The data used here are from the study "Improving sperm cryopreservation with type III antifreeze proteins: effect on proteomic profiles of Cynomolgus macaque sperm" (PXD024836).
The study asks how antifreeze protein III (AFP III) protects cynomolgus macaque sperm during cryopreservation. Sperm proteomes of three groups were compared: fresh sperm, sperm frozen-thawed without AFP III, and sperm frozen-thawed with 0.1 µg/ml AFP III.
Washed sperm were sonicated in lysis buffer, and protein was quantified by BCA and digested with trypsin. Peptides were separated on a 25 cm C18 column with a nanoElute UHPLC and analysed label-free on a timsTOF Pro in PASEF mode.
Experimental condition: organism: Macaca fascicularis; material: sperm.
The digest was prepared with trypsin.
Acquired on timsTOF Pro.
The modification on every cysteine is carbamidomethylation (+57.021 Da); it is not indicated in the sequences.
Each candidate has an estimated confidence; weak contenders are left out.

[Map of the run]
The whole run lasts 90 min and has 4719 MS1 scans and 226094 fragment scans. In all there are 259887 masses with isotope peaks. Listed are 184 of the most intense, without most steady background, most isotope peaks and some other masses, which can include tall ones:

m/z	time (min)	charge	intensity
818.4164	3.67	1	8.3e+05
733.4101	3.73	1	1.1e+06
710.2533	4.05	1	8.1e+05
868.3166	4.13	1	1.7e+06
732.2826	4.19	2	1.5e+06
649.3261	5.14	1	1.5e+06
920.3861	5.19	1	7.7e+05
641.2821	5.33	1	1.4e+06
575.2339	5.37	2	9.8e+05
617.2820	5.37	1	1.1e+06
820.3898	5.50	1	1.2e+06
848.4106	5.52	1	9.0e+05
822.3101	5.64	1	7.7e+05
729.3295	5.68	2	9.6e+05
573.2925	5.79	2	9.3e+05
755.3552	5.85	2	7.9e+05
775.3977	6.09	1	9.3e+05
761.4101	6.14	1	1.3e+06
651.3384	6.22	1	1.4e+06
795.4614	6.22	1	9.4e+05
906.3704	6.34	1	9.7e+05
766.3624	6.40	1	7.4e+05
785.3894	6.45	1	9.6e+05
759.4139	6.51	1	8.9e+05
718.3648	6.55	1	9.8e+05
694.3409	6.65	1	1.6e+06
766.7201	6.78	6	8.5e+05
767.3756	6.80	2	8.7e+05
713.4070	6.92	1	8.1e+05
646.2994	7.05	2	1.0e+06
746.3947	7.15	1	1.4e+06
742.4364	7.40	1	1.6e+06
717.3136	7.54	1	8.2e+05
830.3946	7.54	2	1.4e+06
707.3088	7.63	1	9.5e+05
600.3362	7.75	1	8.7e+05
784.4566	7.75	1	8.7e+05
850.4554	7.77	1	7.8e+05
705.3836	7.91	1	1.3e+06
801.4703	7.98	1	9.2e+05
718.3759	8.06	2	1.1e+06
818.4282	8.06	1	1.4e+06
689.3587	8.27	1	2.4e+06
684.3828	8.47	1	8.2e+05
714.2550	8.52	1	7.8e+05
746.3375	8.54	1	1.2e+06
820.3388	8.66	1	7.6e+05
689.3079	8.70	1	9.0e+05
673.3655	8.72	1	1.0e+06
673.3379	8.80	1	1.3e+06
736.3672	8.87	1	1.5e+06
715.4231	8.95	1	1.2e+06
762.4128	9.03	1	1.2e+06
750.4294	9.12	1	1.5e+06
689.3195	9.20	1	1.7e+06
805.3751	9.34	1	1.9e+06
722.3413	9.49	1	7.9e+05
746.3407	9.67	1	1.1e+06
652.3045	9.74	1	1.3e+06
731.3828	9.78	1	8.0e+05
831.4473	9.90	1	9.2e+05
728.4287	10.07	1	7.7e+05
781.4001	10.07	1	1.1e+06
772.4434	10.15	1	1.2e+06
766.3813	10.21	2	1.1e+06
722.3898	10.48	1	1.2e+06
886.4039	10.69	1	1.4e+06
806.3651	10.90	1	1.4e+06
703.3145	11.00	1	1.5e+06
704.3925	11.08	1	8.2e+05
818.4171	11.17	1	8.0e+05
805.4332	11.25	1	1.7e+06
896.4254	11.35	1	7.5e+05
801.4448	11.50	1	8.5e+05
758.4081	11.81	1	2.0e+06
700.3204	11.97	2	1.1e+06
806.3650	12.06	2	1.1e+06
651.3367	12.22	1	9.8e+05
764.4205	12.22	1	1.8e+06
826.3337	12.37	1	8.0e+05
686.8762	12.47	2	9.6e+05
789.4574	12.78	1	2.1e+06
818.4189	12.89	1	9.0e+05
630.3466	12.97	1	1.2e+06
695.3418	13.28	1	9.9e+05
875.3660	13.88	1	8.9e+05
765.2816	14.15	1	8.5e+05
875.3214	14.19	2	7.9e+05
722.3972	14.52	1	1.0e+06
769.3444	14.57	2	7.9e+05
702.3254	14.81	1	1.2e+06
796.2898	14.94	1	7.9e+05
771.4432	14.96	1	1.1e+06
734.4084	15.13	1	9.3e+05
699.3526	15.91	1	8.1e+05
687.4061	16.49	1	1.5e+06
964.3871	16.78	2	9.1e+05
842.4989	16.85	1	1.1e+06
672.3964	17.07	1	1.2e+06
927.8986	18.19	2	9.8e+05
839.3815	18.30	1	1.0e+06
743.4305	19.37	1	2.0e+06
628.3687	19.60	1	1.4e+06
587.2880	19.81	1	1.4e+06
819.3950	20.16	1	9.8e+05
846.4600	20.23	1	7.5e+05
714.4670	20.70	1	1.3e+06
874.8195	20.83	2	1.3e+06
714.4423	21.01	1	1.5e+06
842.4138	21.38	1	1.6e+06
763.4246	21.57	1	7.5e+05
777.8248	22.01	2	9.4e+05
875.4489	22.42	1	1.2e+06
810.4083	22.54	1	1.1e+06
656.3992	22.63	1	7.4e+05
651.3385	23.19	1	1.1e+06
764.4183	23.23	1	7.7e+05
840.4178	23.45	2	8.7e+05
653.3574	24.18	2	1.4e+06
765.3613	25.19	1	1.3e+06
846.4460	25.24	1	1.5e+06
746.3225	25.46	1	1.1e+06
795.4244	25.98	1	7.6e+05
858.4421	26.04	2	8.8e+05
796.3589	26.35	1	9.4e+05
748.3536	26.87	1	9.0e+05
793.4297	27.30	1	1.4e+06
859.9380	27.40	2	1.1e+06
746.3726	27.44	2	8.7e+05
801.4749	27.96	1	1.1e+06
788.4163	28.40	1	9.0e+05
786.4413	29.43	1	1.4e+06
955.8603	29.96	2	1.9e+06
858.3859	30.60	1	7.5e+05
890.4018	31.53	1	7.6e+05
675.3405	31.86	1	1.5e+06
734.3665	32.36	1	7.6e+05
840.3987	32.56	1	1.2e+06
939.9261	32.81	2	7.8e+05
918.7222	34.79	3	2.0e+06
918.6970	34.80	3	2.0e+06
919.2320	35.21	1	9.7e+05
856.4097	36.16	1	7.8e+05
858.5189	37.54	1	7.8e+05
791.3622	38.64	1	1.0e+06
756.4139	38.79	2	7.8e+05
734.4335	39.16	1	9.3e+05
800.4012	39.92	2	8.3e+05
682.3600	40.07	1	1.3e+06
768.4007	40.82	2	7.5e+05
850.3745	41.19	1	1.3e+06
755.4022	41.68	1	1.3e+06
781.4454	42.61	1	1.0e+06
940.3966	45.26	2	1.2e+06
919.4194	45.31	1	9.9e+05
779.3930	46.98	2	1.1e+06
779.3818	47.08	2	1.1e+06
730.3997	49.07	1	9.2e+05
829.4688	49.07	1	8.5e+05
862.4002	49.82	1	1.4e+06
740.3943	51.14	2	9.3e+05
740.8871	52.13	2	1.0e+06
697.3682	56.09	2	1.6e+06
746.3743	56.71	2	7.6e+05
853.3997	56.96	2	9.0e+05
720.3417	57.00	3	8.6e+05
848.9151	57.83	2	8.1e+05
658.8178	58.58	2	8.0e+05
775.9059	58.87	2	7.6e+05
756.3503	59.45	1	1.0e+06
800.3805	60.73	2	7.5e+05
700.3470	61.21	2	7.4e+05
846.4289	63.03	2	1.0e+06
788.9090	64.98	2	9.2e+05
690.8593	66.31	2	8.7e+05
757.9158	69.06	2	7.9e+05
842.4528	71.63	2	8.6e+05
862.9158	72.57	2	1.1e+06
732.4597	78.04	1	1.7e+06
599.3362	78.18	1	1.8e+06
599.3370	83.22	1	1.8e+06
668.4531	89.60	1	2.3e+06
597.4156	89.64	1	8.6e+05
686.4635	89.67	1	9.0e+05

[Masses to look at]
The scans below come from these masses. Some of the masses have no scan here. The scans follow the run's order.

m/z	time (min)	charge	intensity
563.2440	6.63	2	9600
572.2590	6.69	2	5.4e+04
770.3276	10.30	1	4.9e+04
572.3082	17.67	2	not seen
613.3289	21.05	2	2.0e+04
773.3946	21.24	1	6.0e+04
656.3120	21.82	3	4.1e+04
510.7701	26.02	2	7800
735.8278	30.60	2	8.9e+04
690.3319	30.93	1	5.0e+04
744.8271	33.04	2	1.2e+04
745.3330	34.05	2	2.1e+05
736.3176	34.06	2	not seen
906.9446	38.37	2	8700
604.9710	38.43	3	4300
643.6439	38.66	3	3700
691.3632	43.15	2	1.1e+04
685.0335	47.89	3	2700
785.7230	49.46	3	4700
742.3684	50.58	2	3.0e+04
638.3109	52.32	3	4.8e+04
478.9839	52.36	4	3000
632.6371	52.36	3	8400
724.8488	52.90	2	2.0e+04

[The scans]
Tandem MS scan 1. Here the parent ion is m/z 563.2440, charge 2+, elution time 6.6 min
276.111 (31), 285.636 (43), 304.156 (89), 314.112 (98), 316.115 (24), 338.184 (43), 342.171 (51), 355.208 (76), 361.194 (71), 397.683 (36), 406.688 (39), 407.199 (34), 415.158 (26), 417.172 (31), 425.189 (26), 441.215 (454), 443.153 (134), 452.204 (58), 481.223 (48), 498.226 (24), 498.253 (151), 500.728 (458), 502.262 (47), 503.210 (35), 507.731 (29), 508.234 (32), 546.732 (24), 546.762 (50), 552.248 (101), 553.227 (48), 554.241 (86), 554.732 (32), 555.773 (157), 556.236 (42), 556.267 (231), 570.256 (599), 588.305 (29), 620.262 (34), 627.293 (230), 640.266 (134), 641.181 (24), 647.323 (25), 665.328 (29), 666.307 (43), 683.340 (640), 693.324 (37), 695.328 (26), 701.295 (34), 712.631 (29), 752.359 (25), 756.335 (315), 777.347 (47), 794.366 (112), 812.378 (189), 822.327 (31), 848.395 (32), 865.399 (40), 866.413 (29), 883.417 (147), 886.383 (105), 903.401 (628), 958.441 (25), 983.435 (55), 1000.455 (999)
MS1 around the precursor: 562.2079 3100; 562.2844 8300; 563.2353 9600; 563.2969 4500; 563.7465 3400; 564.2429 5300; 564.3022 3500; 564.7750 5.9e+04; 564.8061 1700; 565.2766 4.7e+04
Peptide: (pyro)-EMAELEHER
Assignment confidence: probable
Marked peaks:
304.156  y2
314.112  b3
342.171  y5^2
406.688  y6^2
415.158  a4
441.215  y3
443.153  b4
507.731  y8^2
508.234  y8^2 M+1
552.248  y4-H2O
553.227  y4-NH3
554.241  p-H2O^2
554.732  p-NH3^2
556.236  b5
570.256  y4
665.328  y5-H2O
666.307  y5-NH3
683.340  y5
794.366  y6-H2O
812.378  y6
822.327  b7
865.399  y7-H2O
883.417  y7

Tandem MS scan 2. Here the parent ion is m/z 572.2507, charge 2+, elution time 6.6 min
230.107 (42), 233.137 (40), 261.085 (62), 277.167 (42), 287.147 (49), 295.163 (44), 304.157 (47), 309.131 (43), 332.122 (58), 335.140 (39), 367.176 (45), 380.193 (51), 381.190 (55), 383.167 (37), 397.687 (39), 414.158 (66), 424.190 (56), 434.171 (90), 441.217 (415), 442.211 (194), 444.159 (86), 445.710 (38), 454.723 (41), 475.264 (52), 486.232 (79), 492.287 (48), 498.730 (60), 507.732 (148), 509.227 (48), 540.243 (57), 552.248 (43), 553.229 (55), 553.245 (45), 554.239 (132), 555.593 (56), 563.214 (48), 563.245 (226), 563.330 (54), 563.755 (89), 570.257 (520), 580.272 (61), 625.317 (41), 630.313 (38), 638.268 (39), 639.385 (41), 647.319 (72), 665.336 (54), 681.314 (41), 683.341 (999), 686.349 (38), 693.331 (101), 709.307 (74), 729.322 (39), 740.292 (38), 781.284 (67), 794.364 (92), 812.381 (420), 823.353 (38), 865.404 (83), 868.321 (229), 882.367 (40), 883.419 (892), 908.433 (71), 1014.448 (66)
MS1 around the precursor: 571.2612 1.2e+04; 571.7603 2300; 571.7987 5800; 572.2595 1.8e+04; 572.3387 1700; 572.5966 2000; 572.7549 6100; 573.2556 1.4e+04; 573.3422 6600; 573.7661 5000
Compared with scan 1, this peptide measures about 18.01 Da heavier. Shared peaks include scan 1's y2, y3, y4, y5, y6, y7 and y8^2. Shifted by that mass: scan 1's b3 to 332.122.
Peptide: EMAELEHER
Assignment confidence: secure
Marked peaks:
261.085  b2
304.157  y2
332.122  b3
397.687  y6-H2O^2
424.190  y3-NH3
441.217  y3
442.211  y7^2
498.730  y8-H2O^2
507.732  y8^2
509.227  internal-ELEH
552.248  y4-H2O
553.229  y4-NH3
563.245  p-H2O^2
570.257  y4
665.336  y5-H2O
683.341  y5
794.364  y6-H2O
812.381  y6
865.404  y7-H2O
883.419  y7
1014.448  y8

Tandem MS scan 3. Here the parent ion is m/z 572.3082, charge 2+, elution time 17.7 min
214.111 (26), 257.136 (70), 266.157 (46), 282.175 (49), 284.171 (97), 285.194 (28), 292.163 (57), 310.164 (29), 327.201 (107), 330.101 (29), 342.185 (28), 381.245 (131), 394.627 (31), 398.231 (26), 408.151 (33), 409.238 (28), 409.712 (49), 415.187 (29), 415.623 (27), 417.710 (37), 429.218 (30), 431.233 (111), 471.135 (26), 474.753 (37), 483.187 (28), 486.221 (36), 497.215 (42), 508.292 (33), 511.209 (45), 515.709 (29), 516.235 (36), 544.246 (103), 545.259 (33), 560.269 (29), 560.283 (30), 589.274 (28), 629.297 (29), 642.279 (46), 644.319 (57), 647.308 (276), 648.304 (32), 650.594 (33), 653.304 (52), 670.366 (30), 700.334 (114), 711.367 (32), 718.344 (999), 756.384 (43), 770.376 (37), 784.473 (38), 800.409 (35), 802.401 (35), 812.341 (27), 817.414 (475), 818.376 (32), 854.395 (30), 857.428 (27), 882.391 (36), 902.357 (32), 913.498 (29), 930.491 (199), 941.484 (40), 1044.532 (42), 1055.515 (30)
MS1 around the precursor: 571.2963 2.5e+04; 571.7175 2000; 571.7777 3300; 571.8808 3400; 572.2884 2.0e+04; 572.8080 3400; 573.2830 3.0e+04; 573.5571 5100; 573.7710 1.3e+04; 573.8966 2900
Peptide: VNLVASEFHK
Assignment confidence: secure
Marked peaks:
266.157  y2-H2O
284.171  y2
327.201  b3
409.238  b4-NH3
431.233  y3
560.283  y4
629.297  y5-H2O
647.308  y5
700.334  y6-H2O
718.344  y6
800.409  y7-NH3
817.414  y7
930.491  y8
1044.532  y9

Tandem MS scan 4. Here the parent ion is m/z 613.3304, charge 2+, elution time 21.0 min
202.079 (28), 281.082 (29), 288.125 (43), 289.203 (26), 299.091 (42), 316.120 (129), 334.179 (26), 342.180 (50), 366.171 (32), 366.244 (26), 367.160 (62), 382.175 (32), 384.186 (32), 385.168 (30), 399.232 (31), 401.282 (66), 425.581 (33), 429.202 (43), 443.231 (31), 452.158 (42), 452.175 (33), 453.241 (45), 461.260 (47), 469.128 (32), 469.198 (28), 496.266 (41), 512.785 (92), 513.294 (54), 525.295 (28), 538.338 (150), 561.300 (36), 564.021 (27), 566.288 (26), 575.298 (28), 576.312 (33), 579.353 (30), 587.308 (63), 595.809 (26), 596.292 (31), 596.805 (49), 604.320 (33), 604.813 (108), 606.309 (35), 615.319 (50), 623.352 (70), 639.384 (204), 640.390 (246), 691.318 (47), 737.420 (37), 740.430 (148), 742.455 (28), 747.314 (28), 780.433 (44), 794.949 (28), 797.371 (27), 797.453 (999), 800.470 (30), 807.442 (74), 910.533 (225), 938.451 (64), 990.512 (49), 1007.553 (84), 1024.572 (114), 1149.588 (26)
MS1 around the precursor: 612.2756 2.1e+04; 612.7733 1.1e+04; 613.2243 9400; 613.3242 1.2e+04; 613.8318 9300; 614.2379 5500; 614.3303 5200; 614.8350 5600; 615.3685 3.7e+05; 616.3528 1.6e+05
Peptide: SNNLGTTHLLR
Assignment confidence: secure
Marked peaks:
202.079  b2
288.125  a3
299.091  b3-NH3
316.120  b3
399.232  y7^2
401.282  y3
429.202  b4
453.241  internal-TTHL
469.198  b5-NH3
512.785  y9^2
538.338  y4
561.300  y10-NH3^2
604.320  p-H2O^2
604.813  p-NH3^2
639.384  y5
740.430  y6
797.453  y7
910.533  y8
938.451  b9
1007.553  y9-NH3
1024.572  y9

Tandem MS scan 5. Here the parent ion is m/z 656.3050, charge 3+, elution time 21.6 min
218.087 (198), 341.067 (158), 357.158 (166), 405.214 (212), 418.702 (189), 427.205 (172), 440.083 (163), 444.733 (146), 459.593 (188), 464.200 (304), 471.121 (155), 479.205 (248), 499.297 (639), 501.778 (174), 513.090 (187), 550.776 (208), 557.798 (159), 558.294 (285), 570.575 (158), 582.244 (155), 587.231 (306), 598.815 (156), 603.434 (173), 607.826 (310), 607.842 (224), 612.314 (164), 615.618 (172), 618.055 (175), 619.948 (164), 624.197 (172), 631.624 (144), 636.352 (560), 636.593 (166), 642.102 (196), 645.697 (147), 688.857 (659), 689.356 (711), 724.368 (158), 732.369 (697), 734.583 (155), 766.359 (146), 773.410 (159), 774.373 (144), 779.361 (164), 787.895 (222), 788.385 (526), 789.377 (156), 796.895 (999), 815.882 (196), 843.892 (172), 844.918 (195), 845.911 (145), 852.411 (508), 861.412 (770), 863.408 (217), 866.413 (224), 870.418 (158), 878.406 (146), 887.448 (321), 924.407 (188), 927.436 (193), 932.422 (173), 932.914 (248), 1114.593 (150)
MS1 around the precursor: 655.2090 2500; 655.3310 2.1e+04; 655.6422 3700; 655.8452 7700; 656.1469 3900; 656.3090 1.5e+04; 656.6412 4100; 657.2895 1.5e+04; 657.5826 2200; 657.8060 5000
Peptide: NMEESYVNLNHHGLGPR
Assignment confidence: secure
Marked peaks:
499.297  y5
557.798  y10^2
598.815  y11-NH3^2
636.352  y6
688.857  y12^2
689.356  y12^2 M+1
732.369  y13^2
773.410  y7
787.895  y14-H2O^2
788.385  y14-NH3^2
796.895  y14^2
852.411  y15-H2O^2
861.412  y15^2
870.418  y8-NH3
887.448  y8
1114.593  y10

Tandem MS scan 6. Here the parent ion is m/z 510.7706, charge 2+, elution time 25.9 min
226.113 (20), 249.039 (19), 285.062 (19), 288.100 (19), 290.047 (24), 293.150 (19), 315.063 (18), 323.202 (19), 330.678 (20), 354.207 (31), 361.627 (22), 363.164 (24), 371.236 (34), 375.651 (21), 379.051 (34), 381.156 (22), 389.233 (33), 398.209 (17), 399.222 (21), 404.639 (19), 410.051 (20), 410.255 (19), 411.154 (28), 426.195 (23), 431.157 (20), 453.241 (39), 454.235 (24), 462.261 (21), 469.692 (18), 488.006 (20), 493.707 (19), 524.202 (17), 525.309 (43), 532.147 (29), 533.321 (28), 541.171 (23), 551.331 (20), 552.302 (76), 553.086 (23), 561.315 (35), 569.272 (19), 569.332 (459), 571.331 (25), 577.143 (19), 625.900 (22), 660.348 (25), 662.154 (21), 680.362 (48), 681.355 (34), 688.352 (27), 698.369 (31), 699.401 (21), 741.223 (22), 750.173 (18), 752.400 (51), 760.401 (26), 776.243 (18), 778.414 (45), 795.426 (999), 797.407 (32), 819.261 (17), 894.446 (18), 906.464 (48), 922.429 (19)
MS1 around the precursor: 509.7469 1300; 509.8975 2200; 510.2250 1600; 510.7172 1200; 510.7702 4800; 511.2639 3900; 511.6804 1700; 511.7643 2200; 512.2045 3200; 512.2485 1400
Peptide: unassigned

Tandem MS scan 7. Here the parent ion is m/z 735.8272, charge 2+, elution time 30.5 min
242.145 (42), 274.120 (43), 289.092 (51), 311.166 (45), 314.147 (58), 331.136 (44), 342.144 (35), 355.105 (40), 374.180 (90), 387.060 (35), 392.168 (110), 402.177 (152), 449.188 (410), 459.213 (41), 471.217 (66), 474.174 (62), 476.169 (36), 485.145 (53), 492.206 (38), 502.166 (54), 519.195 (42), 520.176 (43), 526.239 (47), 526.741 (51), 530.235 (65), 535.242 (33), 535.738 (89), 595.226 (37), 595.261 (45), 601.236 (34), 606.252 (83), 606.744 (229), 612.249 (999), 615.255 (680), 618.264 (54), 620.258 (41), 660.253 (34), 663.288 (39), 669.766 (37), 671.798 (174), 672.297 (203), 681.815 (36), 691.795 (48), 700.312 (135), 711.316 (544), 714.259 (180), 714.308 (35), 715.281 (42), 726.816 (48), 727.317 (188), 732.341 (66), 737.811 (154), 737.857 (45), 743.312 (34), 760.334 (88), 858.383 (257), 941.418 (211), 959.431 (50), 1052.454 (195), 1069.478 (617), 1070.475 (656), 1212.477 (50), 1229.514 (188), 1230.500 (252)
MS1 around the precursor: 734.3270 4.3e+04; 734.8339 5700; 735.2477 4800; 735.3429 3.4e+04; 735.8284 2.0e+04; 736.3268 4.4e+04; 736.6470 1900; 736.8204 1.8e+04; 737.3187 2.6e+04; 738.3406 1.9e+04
Peptide: AGLCQT(-h2o)FVYGGCR
Assignment confidence: probable
Marked peaks:
242.145  b3
274.120  internal-LC
289.092  internal-CQ
374.180  a4
392.168  y3
402.177  b4
449.188  y4
471.217  y8^2
519.195  internal-CQT(-h2o)F
526.239  y9-H2O^2
526.741  y9-H2O^2 M+1
530.235  b5
535.242  y9^2
595.226  y5-NH3
595.261  b6-H2O
606.252  y10-H2O^2
606.744  y10-NH3^2
612.249  y5
615.255  y10^2
663.288  y11-NH3^2
671.798  y11^2
672.297  y11^2 M+1
691.795  y12-NH3^2
700.312  y12^2
711.316  y6
726.816  p-H2O^2
727.317  p-NH3^2
732.341  a7
743.312  b7-NH3
760.334  b7
858.383  y7
941.418  y8
1052.454  y9-NH3
1069.478  y9
1070.475  y9 M+1
1212.477  y10-NH3
1229.514  y10

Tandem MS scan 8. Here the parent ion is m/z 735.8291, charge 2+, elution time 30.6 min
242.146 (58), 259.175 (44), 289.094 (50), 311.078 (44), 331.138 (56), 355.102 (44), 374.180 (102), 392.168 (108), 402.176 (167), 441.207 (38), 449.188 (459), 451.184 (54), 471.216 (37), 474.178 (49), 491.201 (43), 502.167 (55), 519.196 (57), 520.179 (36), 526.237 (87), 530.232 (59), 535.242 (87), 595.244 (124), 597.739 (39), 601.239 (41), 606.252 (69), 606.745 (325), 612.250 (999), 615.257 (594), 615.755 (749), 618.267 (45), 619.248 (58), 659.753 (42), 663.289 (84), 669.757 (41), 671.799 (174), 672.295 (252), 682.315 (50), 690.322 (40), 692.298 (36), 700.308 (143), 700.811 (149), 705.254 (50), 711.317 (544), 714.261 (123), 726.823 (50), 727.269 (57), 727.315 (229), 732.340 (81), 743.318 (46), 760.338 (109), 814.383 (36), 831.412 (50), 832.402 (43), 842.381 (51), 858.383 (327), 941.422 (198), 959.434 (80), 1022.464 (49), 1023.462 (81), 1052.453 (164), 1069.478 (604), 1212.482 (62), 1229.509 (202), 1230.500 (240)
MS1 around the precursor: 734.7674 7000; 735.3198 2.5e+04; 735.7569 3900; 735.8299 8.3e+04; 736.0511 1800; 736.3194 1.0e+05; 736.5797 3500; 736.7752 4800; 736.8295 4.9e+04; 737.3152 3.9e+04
Same precursor as scan 7 and at about the same time. Recurring here: scan 7's y8, y8^2, y9, y9^2, y10, y10^2, y11^2 and y12^2.
Peptide: AGLCQT(-h2o)FVYGGCR
Assignment confidence: probable
Marked peaks:
242.146  b3
289.094  internal-CQ
331.138  internal-GLC
374.180  a4
392.168  y3
402.176  b4
449.188  y4
471.216  y8^2
519.196  internal-CQT(-h2o)F
526.237  y9-H2O^2
530.232  b5
535.242  y9^2
606.252  y10-H2O^2
606.745  y10-NH3^2
612.250  y5
615.257  y10^2
615.755  y10^2 M+1
663.289  y11-NH3^2
671.799  y11^2
672.295  y11^2 M+1
700.308  y12^2
700.811  y12^2 M+1
711.317  y6
726.823  p-H2O^2
727.315  p-NH3^2
732.340  a7
743.318  b7-NH3
760.338  b7
842.381  b8-NH3
858.383  y7
941.422  y8
1022.464  b9
1052.453  y9-NH3
1069.478  y9
1212.482  y10-NH3
1229.509  y10

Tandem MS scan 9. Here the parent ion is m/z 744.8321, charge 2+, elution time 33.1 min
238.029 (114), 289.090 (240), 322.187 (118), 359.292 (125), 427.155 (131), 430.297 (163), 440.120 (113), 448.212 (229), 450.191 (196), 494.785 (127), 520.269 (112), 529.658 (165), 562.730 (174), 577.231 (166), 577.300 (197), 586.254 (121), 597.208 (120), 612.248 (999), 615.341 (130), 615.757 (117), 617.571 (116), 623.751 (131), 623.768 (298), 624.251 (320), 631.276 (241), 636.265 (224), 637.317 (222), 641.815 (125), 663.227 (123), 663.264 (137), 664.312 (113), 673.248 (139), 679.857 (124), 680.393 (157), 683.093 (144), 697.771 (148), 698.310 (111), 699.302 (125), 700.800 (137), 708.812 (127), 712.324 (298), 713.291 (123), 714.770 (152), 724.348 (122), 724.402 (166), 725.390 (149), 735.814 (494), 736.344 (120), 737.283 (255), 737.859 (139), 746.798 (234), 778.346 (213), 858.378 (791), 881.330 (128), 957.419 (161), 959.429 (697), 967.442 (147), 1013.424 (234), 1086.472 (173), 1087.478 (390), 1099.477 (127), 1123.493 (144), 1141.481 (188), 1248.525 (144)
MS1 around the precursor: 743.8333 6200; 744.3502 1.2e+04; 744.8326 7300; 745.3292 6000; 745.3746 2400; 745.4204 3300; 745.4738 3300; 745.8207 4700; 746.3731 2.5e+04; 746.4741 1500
Compared with scan 8, the neutral mass is about 18.01 Da heavier. The peaks in common include scan 8's y5 and y7. Moved by the same mass, divided by the ion's charge: scan 8's b7 to 778.346, y8 to 959.429, y9 to 1087.478, y10^2 to 624.251.
Peptide: AGLCQTFVYGGCR
Assignment confidence: probable
Marked peaks:
612.248  y5
615.757  y10-NH3^2
624.251  y10^2
631.276  b6
700.800  y12-NH3^2
735.814  p-H2O^2
778.346  b7
858.378  y7
959.429  y8
1087.478  y9

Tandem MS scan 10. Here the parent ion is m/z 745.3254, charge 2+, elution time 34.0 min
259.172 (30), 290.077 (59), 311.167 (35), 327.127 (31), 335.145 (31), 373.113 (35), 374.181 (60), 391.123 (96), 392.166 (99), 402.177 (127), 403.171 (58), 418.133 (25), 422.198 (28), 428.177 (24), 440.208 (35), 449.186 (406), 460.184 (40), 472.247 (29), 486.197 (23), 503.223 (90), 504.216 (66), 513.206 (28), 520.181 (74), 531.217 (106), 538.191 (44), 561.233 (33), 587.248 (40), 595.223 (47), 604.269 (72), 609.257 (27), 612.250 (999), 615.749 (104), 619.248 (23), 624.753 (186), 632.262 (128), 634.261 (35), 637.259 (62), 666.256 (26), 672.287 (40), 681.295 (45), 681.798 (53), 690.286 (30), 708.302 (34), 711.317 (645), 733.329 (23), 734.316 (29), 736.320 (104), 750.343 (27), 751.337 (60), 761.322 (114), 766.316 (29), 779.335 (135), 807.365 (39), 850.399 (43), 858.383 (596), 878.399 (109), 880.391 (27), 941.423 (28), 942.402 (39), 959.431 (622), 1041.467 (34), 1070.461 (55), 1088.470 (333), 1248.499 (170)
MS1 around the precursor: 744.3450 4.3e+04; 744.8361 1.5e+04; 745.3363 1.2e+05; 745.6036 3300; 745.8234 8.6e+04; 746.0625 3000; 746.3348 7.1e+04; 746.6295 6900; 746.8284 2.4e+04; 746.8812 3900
Compared with scan 9, the neutral mass is about 0.99 Da heavier. Recurring here: that scan's y5, y7 and y8. Moved by the same mass, divided by the ion's charge: scan 9's b6 to 632.262, b7 to 779.335, y9 to 1088.470, y10^2 to 624.753.
Peptide: AGLCQ(deam)TFVYGGCR
Assignment confidence: secure
Marked peaks:
290.077  internal-CQ(deam)
335.145  y2
373.113  internal-CQ(deam)T-H2O
374.181  a4
391.123  internal-CQ(deam)T
392.166  y3
402.177  b4
449.186  y4
460.184  internal-GLCQ(deam)
503.223  a5
513.206  b5-H2O
531.217  b5
538.191  internal-CQ(deam)TF
595.223  y5-NH3
604.269  a6
612.250  y5
615.749  y10-H2O^2
624.753  y10^2
632.262  b6
672.287  y11-H2O^2
681.295  y11^2
681.798  y11^2 M+1
711.317  y6
736.320  p-H2O^2
751.337  a7
761.322  b7-H2O
779.335  b7
850.399  a8
858.383  y7
878.399  b8
941.423  y8-H2O
942.402  y8-NH3
959.431  y8
1041.467  b9
1070.461  y9-H2O
1088.470  y9
1248.499  y10

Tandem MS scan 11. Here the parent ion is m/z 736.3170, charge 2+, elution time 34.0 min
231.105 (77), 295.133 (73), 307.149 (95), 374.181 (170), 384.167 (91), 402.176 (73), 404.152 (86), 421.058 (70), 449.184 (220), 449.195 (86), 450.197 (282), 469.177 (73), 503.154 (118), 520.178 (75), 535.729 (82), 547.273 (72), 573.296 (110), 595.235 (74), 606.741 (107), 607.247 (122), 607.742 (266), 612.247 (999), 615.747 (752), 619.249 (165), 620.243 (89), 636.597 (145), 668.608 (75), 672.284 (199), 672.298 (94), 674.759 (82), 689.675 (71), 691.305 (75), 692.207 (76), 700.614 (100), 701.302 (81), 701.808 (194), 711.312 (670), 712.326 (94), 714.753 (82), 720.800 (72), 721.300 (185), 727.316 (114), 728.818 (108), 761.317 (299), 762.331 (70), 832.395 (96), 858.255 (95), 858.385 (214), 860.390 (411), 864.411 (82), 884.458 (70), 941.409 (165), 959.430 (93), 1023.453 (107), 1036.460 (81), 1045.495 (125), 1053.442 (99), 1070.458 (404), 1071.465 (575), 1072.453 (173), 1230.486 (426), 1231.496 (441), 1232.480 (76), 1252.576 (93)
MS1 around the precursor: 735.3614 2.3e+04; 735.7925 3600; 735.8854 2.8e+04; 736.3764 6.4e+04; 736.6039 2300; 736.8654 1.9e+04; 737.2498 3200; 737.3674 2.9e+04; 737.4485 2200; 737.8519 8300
Relative to scan 9, this peptide measures about 17.03 Da lighter. Recurring here: that scan's y5, y7 and y8. Moved by the same mass, divided by the ion's charge: that scan's b7 to 761.317, y9 to 1070.458, y10^2 to 615.747.
Peptide: AGLCQ(-nh3)TFVYGGCR
Assignment confidence: probable
Marked peaks:
374.181  a4
384.167  b4-H2O
402.176  b4
449.195  y4
520.178  internal-CQ(-nh3)TF
535.729  y9^2
606.741  y10-H2O^2
607.247  y10-NH3^2
612.247  y5
615.747  y10^2
672.298  y11^2
711.312  y6
727.316  p-H2O^2
761.317  b7
832.395  a8
858.385  y7
860.390  b8
941.409  y8-H2O
959.430  y8
1023.453  b9
1053.442  y9-NH3
1070.458  y9
1230.486  y10
1231.496  y10 M+1

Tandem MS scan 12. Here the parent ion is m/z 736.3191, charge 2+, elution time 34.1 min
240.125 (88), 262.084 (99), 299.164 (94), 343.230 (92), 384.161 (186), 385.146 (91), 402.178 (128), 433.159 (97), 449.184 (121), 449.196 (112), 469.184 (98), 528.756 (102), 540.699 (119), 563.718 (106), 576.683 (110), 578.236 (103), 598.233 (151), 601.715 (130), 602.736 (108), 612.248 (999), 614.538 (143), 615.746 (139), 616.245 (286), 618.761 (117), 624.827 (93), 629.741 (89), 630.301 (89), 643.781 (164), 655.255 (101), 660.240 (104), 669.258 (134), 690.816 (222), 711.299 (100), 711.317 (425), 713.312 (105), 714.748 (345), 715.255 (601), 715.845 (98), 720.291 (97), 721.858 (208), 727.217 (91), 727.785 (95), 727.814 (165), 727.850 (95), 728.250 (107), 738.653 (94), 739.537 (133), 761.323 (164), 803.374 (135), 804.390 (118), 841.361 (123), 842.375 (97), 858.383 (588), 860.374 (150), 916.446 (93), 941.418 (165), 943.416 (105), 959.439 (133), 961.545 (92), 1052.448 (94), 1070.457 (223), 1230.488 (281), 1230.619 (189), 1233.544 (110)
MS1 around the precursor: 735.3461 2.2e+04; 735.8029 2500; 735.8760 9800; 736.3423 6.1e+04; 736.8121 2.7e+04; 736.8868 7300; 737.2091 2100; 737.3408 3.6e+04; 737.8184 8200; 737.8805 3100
Same precursor as scan 11 and at about the same time. Shared peaks include that scan's y4, y5, y6, y7, y8, y9, y10 and y10^2.
Peptide: AGLCQ(-nh3)TFVYGGCR
Assignment confidence: probable
Marked peaks:
384.161  b4-H2O
402.178  b4
449.196  y4
612.248  y5
615.746  y10^2
711.317  y6
727.814  p-NH3^2
761.323  b7
841.361  y7-NH3
842.375  b8-H2O
858.383  y7
860.374  b8
941.418  y8-H2O
959.439  y8
1052.448  y9-H2O
1070.457  y9
1230.488  y10

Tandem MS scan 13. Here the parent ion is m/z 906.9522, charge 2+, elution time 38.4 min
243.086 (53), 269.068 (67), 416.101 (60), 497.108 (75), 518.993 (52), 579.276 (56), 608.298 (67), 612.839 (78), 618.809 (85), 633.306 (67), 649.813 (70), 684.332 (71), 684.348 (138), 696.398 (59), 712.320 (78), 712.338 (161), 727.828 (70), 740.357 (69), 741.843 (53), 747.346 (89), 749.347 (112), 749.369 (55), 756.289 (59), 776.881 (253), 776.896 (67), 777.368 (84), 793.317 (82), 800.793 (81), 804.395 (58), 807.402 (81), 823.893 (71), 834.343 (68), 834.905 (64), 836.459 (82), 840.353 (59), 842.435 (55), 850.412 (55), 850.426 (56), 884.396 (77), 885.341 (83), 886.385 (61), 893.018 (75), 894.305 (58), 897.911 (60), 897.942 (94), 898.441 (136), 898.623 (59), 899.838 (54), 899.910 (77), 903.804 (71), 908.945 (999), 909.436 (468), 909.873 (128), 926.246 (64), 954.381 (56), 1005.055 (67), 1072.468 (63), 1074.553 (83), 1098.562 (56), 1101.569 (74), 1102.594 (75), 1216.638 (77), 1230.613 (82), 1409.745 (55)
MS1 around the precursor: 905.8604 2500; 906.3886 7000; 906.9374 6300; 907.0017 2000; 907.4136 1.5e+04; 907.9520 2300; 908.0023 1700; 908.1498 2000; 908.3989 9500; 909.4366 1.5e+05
Peptide: LFGQHEQLLNNLCAR
Assignment confidence: secure
Marked peaks:
633.306  y5
684.348  y11^2
712.338  b6
747.346  y6
776.881  y13^2
850.426  y14^2
897.942  p-H2O^2
898.441  p-NH3^2
1101.569  y9
1230.613  y10

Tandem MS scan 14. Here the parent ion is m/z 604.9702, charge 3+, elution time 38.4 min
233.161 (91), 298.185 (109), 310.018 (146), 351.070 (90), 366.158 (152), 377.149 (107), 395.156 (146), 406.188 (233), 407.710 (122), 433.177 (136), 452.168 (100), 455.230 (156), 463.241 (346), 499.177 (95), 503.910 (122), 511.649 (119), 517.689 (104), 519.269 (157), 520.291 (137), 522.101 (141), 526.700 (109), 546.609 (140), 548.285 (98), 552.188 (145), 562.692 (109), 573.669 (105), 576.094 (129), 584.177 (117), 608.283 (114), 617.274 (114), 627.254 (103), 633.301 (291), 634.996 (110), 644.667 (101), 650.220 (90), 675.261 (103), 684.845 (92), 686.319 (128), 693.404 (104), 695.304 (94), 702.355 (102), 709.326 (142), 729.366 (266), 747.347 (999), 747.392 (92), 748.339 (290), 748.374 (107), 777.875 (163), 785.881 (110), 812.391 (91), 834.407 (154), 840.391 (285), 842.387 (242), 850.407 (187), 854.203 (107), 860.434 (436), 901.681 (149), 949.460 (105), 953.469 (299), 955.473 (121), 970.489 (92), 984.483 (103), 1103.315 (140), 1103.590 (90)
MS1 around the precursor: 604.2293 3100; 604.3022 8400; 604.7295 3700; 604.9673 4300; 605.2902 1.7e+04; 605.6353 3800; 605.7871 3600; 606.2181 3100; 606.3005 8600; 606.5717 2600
The same neutral mass as scan 13, in a different charge state and at about the same time. The peaks in common include scan 13's y5, y6 and y14^2.
Peptide: LFGQHEQLLNNLCAR
Assignment confidence: secure
Marked peaks:
233.161  a2
406.188  y3
519.269  y4
633.301  y5
695.304  b6-NH3
747.347  y6
748.374  y12^2
840.391  b7
850.407  y14^2
860.434  y7
953.469  b8

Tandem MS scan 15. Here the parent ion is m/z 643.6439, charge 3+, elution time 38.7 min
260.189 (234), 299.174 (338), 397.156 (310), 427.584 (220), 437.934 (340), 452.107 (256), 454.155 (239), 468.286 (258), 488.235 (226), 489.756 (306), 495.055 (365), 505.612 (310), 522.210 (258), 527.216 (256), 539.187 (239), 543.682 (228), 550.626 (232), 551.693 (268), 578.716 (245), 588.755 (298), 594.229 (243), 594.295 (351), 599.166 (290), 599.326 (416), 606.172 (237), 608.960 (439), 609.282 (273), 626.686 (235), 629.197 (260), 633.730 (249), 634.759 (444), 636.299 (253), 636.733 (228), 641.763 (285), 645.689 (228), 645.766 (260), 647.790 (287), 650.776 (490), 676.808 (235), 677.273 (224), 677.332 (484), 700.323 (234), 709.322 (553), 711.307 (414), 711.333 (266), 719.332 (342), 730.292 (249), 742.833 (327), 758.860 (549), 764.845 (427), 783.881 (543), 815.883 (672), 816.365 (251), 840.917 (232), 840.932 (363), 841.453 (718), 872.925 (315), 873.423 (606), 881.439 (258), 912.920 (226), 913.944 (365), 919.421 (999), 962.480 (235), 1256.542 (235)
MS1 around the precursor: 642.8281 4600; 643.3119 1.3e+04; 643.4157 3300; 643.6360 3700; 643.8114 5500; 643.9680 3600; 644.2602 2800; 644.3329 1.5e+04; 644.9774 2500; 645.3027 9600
Peptide: NALNVEM(ox)YHEIMHALK
Assignment confidence: probable
Marked peaks:
260.189  y2
299.174  b3
468.286  y4
489.756  y8^2
599.326  y5
636.299  y10-NH3^2
700.323  y11-H2O^2
709.322  y11^2
758.860  y12^2
783.881  y13-CH4SO^2
815.883  y13^2
841.453  y7

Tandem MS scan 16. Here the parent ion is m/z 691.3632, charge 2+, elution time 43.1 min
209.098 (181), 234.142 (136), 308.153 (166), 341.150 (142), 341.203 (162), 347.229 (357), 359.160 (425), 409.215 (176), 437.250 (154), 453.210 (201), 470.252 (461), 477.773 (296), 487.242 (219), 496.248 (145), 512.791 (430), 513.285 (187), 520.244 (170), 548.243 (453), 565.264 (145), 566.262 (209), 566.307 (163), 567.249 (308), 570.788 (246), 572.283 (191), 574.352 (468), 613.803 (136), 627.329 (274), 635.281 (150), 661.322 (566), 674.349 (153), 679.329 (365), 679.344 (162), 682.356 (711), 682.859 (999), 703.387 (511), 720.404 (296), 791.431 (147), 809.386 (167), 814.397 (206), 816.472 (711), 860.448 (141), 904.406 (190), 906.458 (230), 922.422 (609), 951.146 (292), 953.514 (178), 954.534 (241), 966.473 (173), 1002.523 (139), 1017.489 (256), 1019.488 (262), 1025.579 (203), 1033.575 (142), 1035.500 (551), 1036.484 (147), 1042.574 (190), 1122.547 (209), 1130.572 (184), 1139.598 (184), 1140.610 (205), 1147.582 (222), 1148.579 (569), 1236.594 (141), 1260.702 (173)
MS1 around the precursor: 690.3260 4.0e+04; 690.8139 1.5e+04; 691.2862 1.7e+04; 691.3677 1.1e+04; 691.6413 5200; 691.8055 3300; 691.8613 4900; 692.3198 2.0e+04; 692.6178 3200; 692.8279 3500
Peptide: ELDAHLENLLSK
Assignment confidence: secure
Marked peaks:
234.142  y2
347.229  y3
453.210  b8-NH3^2
512.791  y9^2
548.243  b5-H2O
566.262  b5
574.352  y5
661.322  b6-H2O
679.344  b6
682.356  p-H2O^2
682.859  p-NH3^2
703.387  y6
816.472  y7
904.406  b8-H2O
922.422  b8
1017.489  b9-H2O
1035.500  b9
1130.572  b10-H2O
1139.598  y10
1140.610  y10 M+1
1148.579  b10

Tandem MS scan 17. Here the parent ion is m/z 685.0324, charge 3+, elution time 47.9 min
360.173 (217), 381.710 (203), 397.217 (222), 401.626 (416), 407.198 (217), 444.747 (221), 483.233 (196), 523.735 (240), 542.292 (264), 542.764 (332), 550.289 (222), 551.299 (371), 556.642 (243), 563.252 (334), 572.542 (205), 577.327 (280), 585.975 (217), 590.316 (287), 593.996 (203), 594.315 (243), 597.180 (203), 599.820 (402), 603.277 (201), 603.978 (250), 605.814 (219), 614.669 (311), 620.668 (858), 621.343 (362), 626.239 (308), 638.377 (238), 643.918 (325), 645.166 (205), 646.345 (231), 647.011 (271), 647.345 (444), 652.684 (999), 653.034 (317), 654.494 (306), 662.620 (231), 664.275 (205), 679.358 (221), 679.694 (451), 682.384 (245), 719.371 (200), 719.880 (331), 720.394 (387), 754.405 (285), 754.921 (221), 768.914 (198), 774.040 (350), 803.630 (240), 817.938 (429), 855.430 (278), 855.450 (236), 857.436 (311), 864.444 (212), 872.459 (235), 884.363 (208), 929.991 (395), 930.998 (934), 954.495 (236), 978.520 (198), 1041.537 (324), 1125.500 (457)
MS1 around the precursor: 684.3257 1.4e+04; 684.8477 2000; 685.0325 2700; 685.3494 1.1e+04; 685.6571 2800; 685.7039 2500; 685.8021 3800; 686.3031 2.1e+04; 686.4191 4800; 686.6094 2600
Peptide: PPPQTLQLHSVTHVIEEK
Assignment confidence: favoured
Marked peaks:
550.289  b10^2
599.820  b11^2
646.345  y11^2
652.684  y17^3
679.358  p-NH3^3
679.694  p-NH3^3 M+1
754.405  y6
855.450  y7
872.459  y15-H2O^2
929.991  y16^2
954.495  y8
978.520  y17^2
1041.537  y9

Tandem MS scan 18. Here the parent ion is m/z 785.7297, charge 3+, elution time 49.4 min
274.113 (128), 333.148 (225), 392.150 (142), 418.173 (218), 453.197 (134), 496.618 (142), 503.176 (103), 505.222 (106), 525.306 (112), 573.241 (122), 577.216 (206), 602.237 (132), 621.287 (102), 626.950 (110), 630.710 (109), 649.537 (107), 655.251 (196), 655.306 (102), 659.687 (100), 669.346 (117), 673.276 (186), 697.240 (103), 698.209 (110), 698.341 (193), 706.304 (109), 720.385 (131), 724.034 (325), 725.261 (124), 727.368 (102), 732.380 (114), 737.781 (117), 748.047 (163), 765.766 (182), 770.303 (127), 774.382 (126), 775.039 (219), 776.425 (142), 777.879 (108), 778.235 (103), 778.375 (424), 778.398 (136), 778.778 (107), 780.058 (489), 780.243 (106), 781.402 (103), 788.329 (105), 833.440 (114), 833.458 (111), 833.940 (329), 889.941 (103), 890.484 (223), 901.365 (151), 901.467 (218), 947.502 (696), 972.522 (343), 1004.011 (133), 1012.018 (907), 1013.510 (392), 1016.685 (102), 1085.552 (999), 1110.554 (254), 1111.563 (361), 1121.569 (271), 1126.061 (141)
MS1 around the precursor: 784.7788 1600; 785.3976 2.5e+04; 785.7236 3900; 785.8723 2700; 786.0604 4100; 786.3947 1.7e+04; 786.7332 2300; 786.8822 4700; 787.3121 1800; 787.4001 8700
Peptide: NAFEDLNISLKPEEHQMLVK
Assignment confidence: probable
Marked peaks:
333.148  b3
505.222  internal-FEDL
577.216  b5
673.276  b6-NH3
724.034  y18^3
727.368  b13-H2O^2
776.425  y13^2
780.058  p-NH3^3
833.458  y14^2
947.502  y16^2
1012.018  y17^2
1013.510  y8
1085.552  y18^2
1110.554  y9

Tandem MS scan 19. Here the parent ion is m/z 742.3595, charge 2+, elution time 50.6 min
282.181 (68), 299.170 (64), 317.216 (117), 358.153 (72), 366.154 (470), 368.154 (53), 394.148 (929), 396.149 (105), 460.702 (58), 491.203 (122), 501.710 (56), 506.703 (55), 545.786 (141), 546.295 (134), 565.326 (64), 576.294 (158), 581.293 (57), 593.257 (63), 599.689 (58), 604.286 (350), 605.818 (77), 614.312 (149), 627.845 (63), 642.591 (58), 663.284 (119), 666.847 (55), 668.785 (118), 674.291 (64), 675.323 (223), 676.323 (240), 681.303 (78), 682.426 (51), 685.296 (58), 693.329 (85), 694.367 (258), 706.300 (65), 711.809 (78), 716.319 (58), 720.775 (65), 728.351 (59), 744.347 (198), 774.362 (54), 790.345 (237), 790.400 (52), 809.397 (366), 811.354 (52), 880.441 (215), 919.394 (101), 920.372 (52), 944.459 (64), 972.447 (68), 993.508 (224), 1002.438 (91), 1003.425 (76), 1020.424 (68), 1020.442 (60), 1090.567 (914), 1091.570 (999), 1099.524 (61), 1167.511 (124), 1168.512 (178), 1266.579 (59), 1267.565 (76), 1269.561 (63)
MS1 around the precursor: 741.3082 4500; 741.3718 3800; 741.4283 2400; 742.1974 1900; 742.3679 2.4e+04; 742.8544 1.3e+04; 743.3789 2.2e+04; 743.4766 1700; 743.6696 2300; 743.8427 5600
Peptide: no reliable match

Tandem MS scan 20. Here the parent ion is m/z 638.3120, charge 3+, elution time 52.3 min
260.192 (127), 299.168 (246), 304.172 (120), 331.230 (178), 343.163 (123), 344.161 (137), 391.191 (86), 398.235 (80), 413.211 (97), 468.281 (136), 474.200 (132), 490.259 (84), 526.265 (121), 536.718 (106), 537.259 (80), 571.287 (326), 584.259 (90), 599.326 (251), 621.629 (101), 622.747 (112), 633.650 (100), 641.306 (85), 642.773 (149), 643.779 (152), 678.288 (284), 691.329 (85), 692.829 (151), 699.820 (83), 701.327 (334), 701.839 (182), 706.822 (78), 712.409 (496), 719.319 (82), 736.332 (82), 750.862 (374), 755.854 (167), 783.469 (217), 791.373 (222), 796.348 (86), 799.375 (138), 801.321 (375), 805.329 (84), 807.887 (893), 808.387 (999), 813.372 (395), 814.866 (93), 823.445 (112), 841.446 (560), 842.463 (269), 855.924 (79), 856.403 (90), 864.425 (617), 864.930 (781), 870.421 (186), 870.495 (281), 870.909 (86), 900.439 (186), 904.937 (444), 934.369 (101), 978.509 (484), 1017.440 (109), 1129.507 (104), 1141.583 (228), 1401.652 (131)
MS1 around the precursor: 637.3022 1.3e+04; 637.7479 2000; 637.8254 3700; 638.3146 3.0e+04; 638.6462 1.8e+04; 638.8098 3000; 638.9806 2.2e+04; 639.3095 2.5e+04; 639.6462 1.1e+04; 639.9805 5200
Compared with scan 15, this peptide measures about 16.00 Da lighter. Recurring here: scan 15's b3, y2, y4, y5 and y7. Shifted by that mass, divided by the ion's charge: scan 15's y11^2 to 701.327, y12^2 to 750.862, y13^2 to 807.887.
Peptide: NALNVEMYHEIMHALK
Assignment confidence: secure
Marked peaks:
260.192  y2
299.168  b3
331.230  y3
398.235  internal-ALNV
413.211  b4
468.281  y4
571.287  y9^2
599.326  y5
701.327  y11^2
712.409  y6
750.862  y12^2
799.375  y13-NH3^2
807.887  y13^2
808.387  y13^2 M+1
823.445  y7-H2O
841.446  y7
864.425  y14^2
864.930  y14^2 M+1
978.509  y8
1401.652  y11

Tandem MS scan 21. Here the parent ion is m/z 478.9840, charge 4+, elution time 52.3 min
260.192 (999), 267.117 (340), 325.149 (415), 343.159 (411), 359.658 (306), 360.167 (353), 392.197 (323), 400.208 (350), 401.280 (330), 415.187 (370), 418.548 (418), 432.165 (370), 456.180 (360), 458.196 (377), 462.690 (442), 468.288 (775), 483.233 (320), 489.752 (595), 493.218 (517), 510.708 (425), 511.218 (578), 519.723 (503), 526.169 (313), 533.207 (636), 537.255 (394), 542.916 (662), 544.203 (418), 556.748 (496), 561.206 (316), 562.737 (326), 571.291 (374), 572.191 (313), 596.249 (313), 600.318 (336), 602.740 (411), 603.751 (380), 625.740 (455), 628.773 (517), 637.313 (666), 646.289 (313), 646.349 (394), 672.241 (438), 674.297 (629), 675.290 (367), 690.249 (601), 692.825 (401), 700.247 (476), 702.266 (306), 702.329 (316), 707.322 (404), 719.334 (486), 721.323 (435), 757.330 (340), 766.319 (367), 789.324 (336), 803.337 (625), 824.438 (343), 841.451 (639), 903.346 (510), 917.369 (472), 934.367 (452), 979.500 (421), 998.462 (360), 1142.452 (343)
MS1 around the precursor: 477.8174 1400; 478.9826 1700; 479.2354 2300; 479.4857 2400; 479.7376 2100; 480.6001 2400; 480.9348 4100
Same neutral mass as scan 20, at another charge and at about the same time. The peaks in common include that scan's y2, y4, y7 and y9^2.
Peptide: NALNVEMYHEIMHALK
Assignment confidence: probable
Marked peaks:
260.192  y2
468.288  y4
571.291  y9^2
692.825  y11-NH3^2
824.438  y7-NH3
841.451  y7

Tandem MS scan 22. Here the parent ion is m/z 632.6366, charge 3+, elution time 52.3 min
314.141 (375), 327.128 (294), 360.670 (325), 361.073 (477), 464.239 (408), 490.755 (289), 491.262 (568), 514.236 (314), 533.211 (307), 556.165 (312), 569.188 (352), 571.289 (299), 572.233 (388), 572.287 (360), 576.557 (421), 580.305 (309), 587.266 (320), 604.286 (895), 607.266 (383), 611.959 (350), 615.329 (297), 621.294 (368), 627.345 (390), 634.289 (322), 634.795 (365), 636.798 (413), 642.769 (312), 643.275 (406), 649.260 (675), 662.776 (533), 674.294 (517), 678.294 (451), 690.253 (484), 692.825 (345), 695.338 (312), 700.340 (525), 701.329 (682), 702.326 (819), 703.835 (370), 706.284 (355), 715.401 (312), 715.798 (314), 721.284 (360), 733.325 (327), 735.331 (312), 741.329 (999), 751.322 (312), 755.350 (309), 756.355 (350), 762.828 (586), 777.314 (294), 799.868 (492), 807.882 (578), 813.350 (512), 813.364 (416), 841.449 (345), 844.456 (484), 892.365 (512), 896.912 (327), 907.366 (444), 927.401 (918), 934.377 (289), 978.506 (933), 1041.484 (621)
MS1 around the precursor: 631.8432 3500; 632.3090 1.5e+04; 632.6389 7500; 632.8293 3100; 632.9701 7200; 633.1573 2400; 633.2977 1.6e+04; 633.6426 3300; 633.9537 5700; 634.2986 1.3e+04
Peptide: N(-nh3)ALNVEMYHEIMHALK
Assignment confidence: outside chance
Marked peaks:
571.289  y9^2
607.266  b6-NH3
701.329  y11^2
807.882  y13^2
841.449  y7
978.506  y8

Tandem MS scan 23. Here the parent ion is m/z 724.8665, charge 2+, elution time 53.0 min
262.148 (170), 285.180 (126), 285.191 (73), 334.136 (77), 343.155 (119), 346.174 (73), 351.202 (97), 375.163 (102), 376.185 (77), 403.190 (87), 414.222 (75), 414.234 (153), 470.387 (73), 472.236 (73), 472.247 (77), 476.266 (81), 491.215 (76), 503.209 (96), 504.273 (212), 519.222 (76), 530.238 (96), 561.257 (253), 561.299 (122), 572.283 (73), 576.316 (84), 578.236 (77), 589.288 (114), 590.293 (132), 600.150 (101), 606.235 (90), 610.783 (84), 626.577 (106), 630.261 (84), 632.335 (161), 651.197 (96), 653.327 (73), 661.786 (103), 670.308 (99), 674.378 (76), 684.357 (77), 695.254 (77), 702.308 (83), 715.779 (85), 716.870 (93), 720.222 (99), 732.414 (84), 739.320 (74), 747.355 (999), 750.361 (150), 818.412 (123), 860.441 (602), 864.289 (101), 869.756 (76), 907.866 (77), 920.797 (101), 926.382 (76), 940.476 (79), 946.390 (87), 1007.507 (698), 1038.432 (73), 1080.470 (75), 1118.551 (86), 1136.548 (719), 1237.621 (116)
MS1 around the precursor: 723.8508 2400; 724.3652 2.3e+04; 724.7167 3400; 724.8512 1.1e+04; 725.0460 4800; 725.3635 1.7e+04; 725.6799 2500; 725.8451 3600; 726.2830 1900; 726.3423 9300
Peptide: GVGVEFIDQELSR
Assignment confidence: secure
Marked peaks:
262.148  y2
376.185  internal-VEF
504.273  y4
561.299  a6
589.288  b6
632.335  y5
747.355  y6
860.441  y7
1007.507  y8
1136.548  y9

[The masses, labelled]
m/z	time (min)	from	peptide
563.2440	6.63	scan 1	(pyro)-EMAELEHER
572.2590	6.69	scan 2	EMAELEHER
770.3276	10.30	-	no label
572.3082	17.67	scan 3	VNLVASEFHK
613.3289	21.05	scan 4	SNNLGTTHLLR
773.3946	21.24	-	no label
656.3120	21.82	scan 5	NMEESYVNLNHHGLGPR
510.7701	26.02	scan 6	no label
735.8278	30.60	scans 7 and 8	AGLCQT(-h2o)FVYGGCR
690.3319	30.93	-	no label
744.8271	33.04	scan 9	AGLCQTFVYGGCR
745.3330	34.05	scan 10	AGLCQ(deam)TFVYGGCR
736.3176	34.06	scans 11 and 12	AGLCQ(-nh3)TFVYGGCR
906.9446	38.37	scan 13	LFGQHEQLLNNLCAR
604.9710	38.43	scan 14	LFGQHEQLLNNLCAR
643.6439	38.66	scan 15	NALNVEM(ox)YHEIMHALK
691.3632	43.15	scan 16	ELDAHLENLLSK
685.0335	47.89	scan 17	PPPQTLQLHSVTHVIEEK (uncertain)
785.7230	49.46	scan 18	NAFEDLNISLKPEEHQMLVK
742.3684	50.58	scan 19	no label
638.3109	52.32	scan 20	NALNVEMYHEIMHALK
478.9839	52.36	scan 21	NALNVEMYHEIMHALK
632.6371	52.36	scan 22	N(-nh3)ALNVEMYHEIMHALK (only a guess)
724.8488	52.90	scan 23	GVGVEFIDQELSR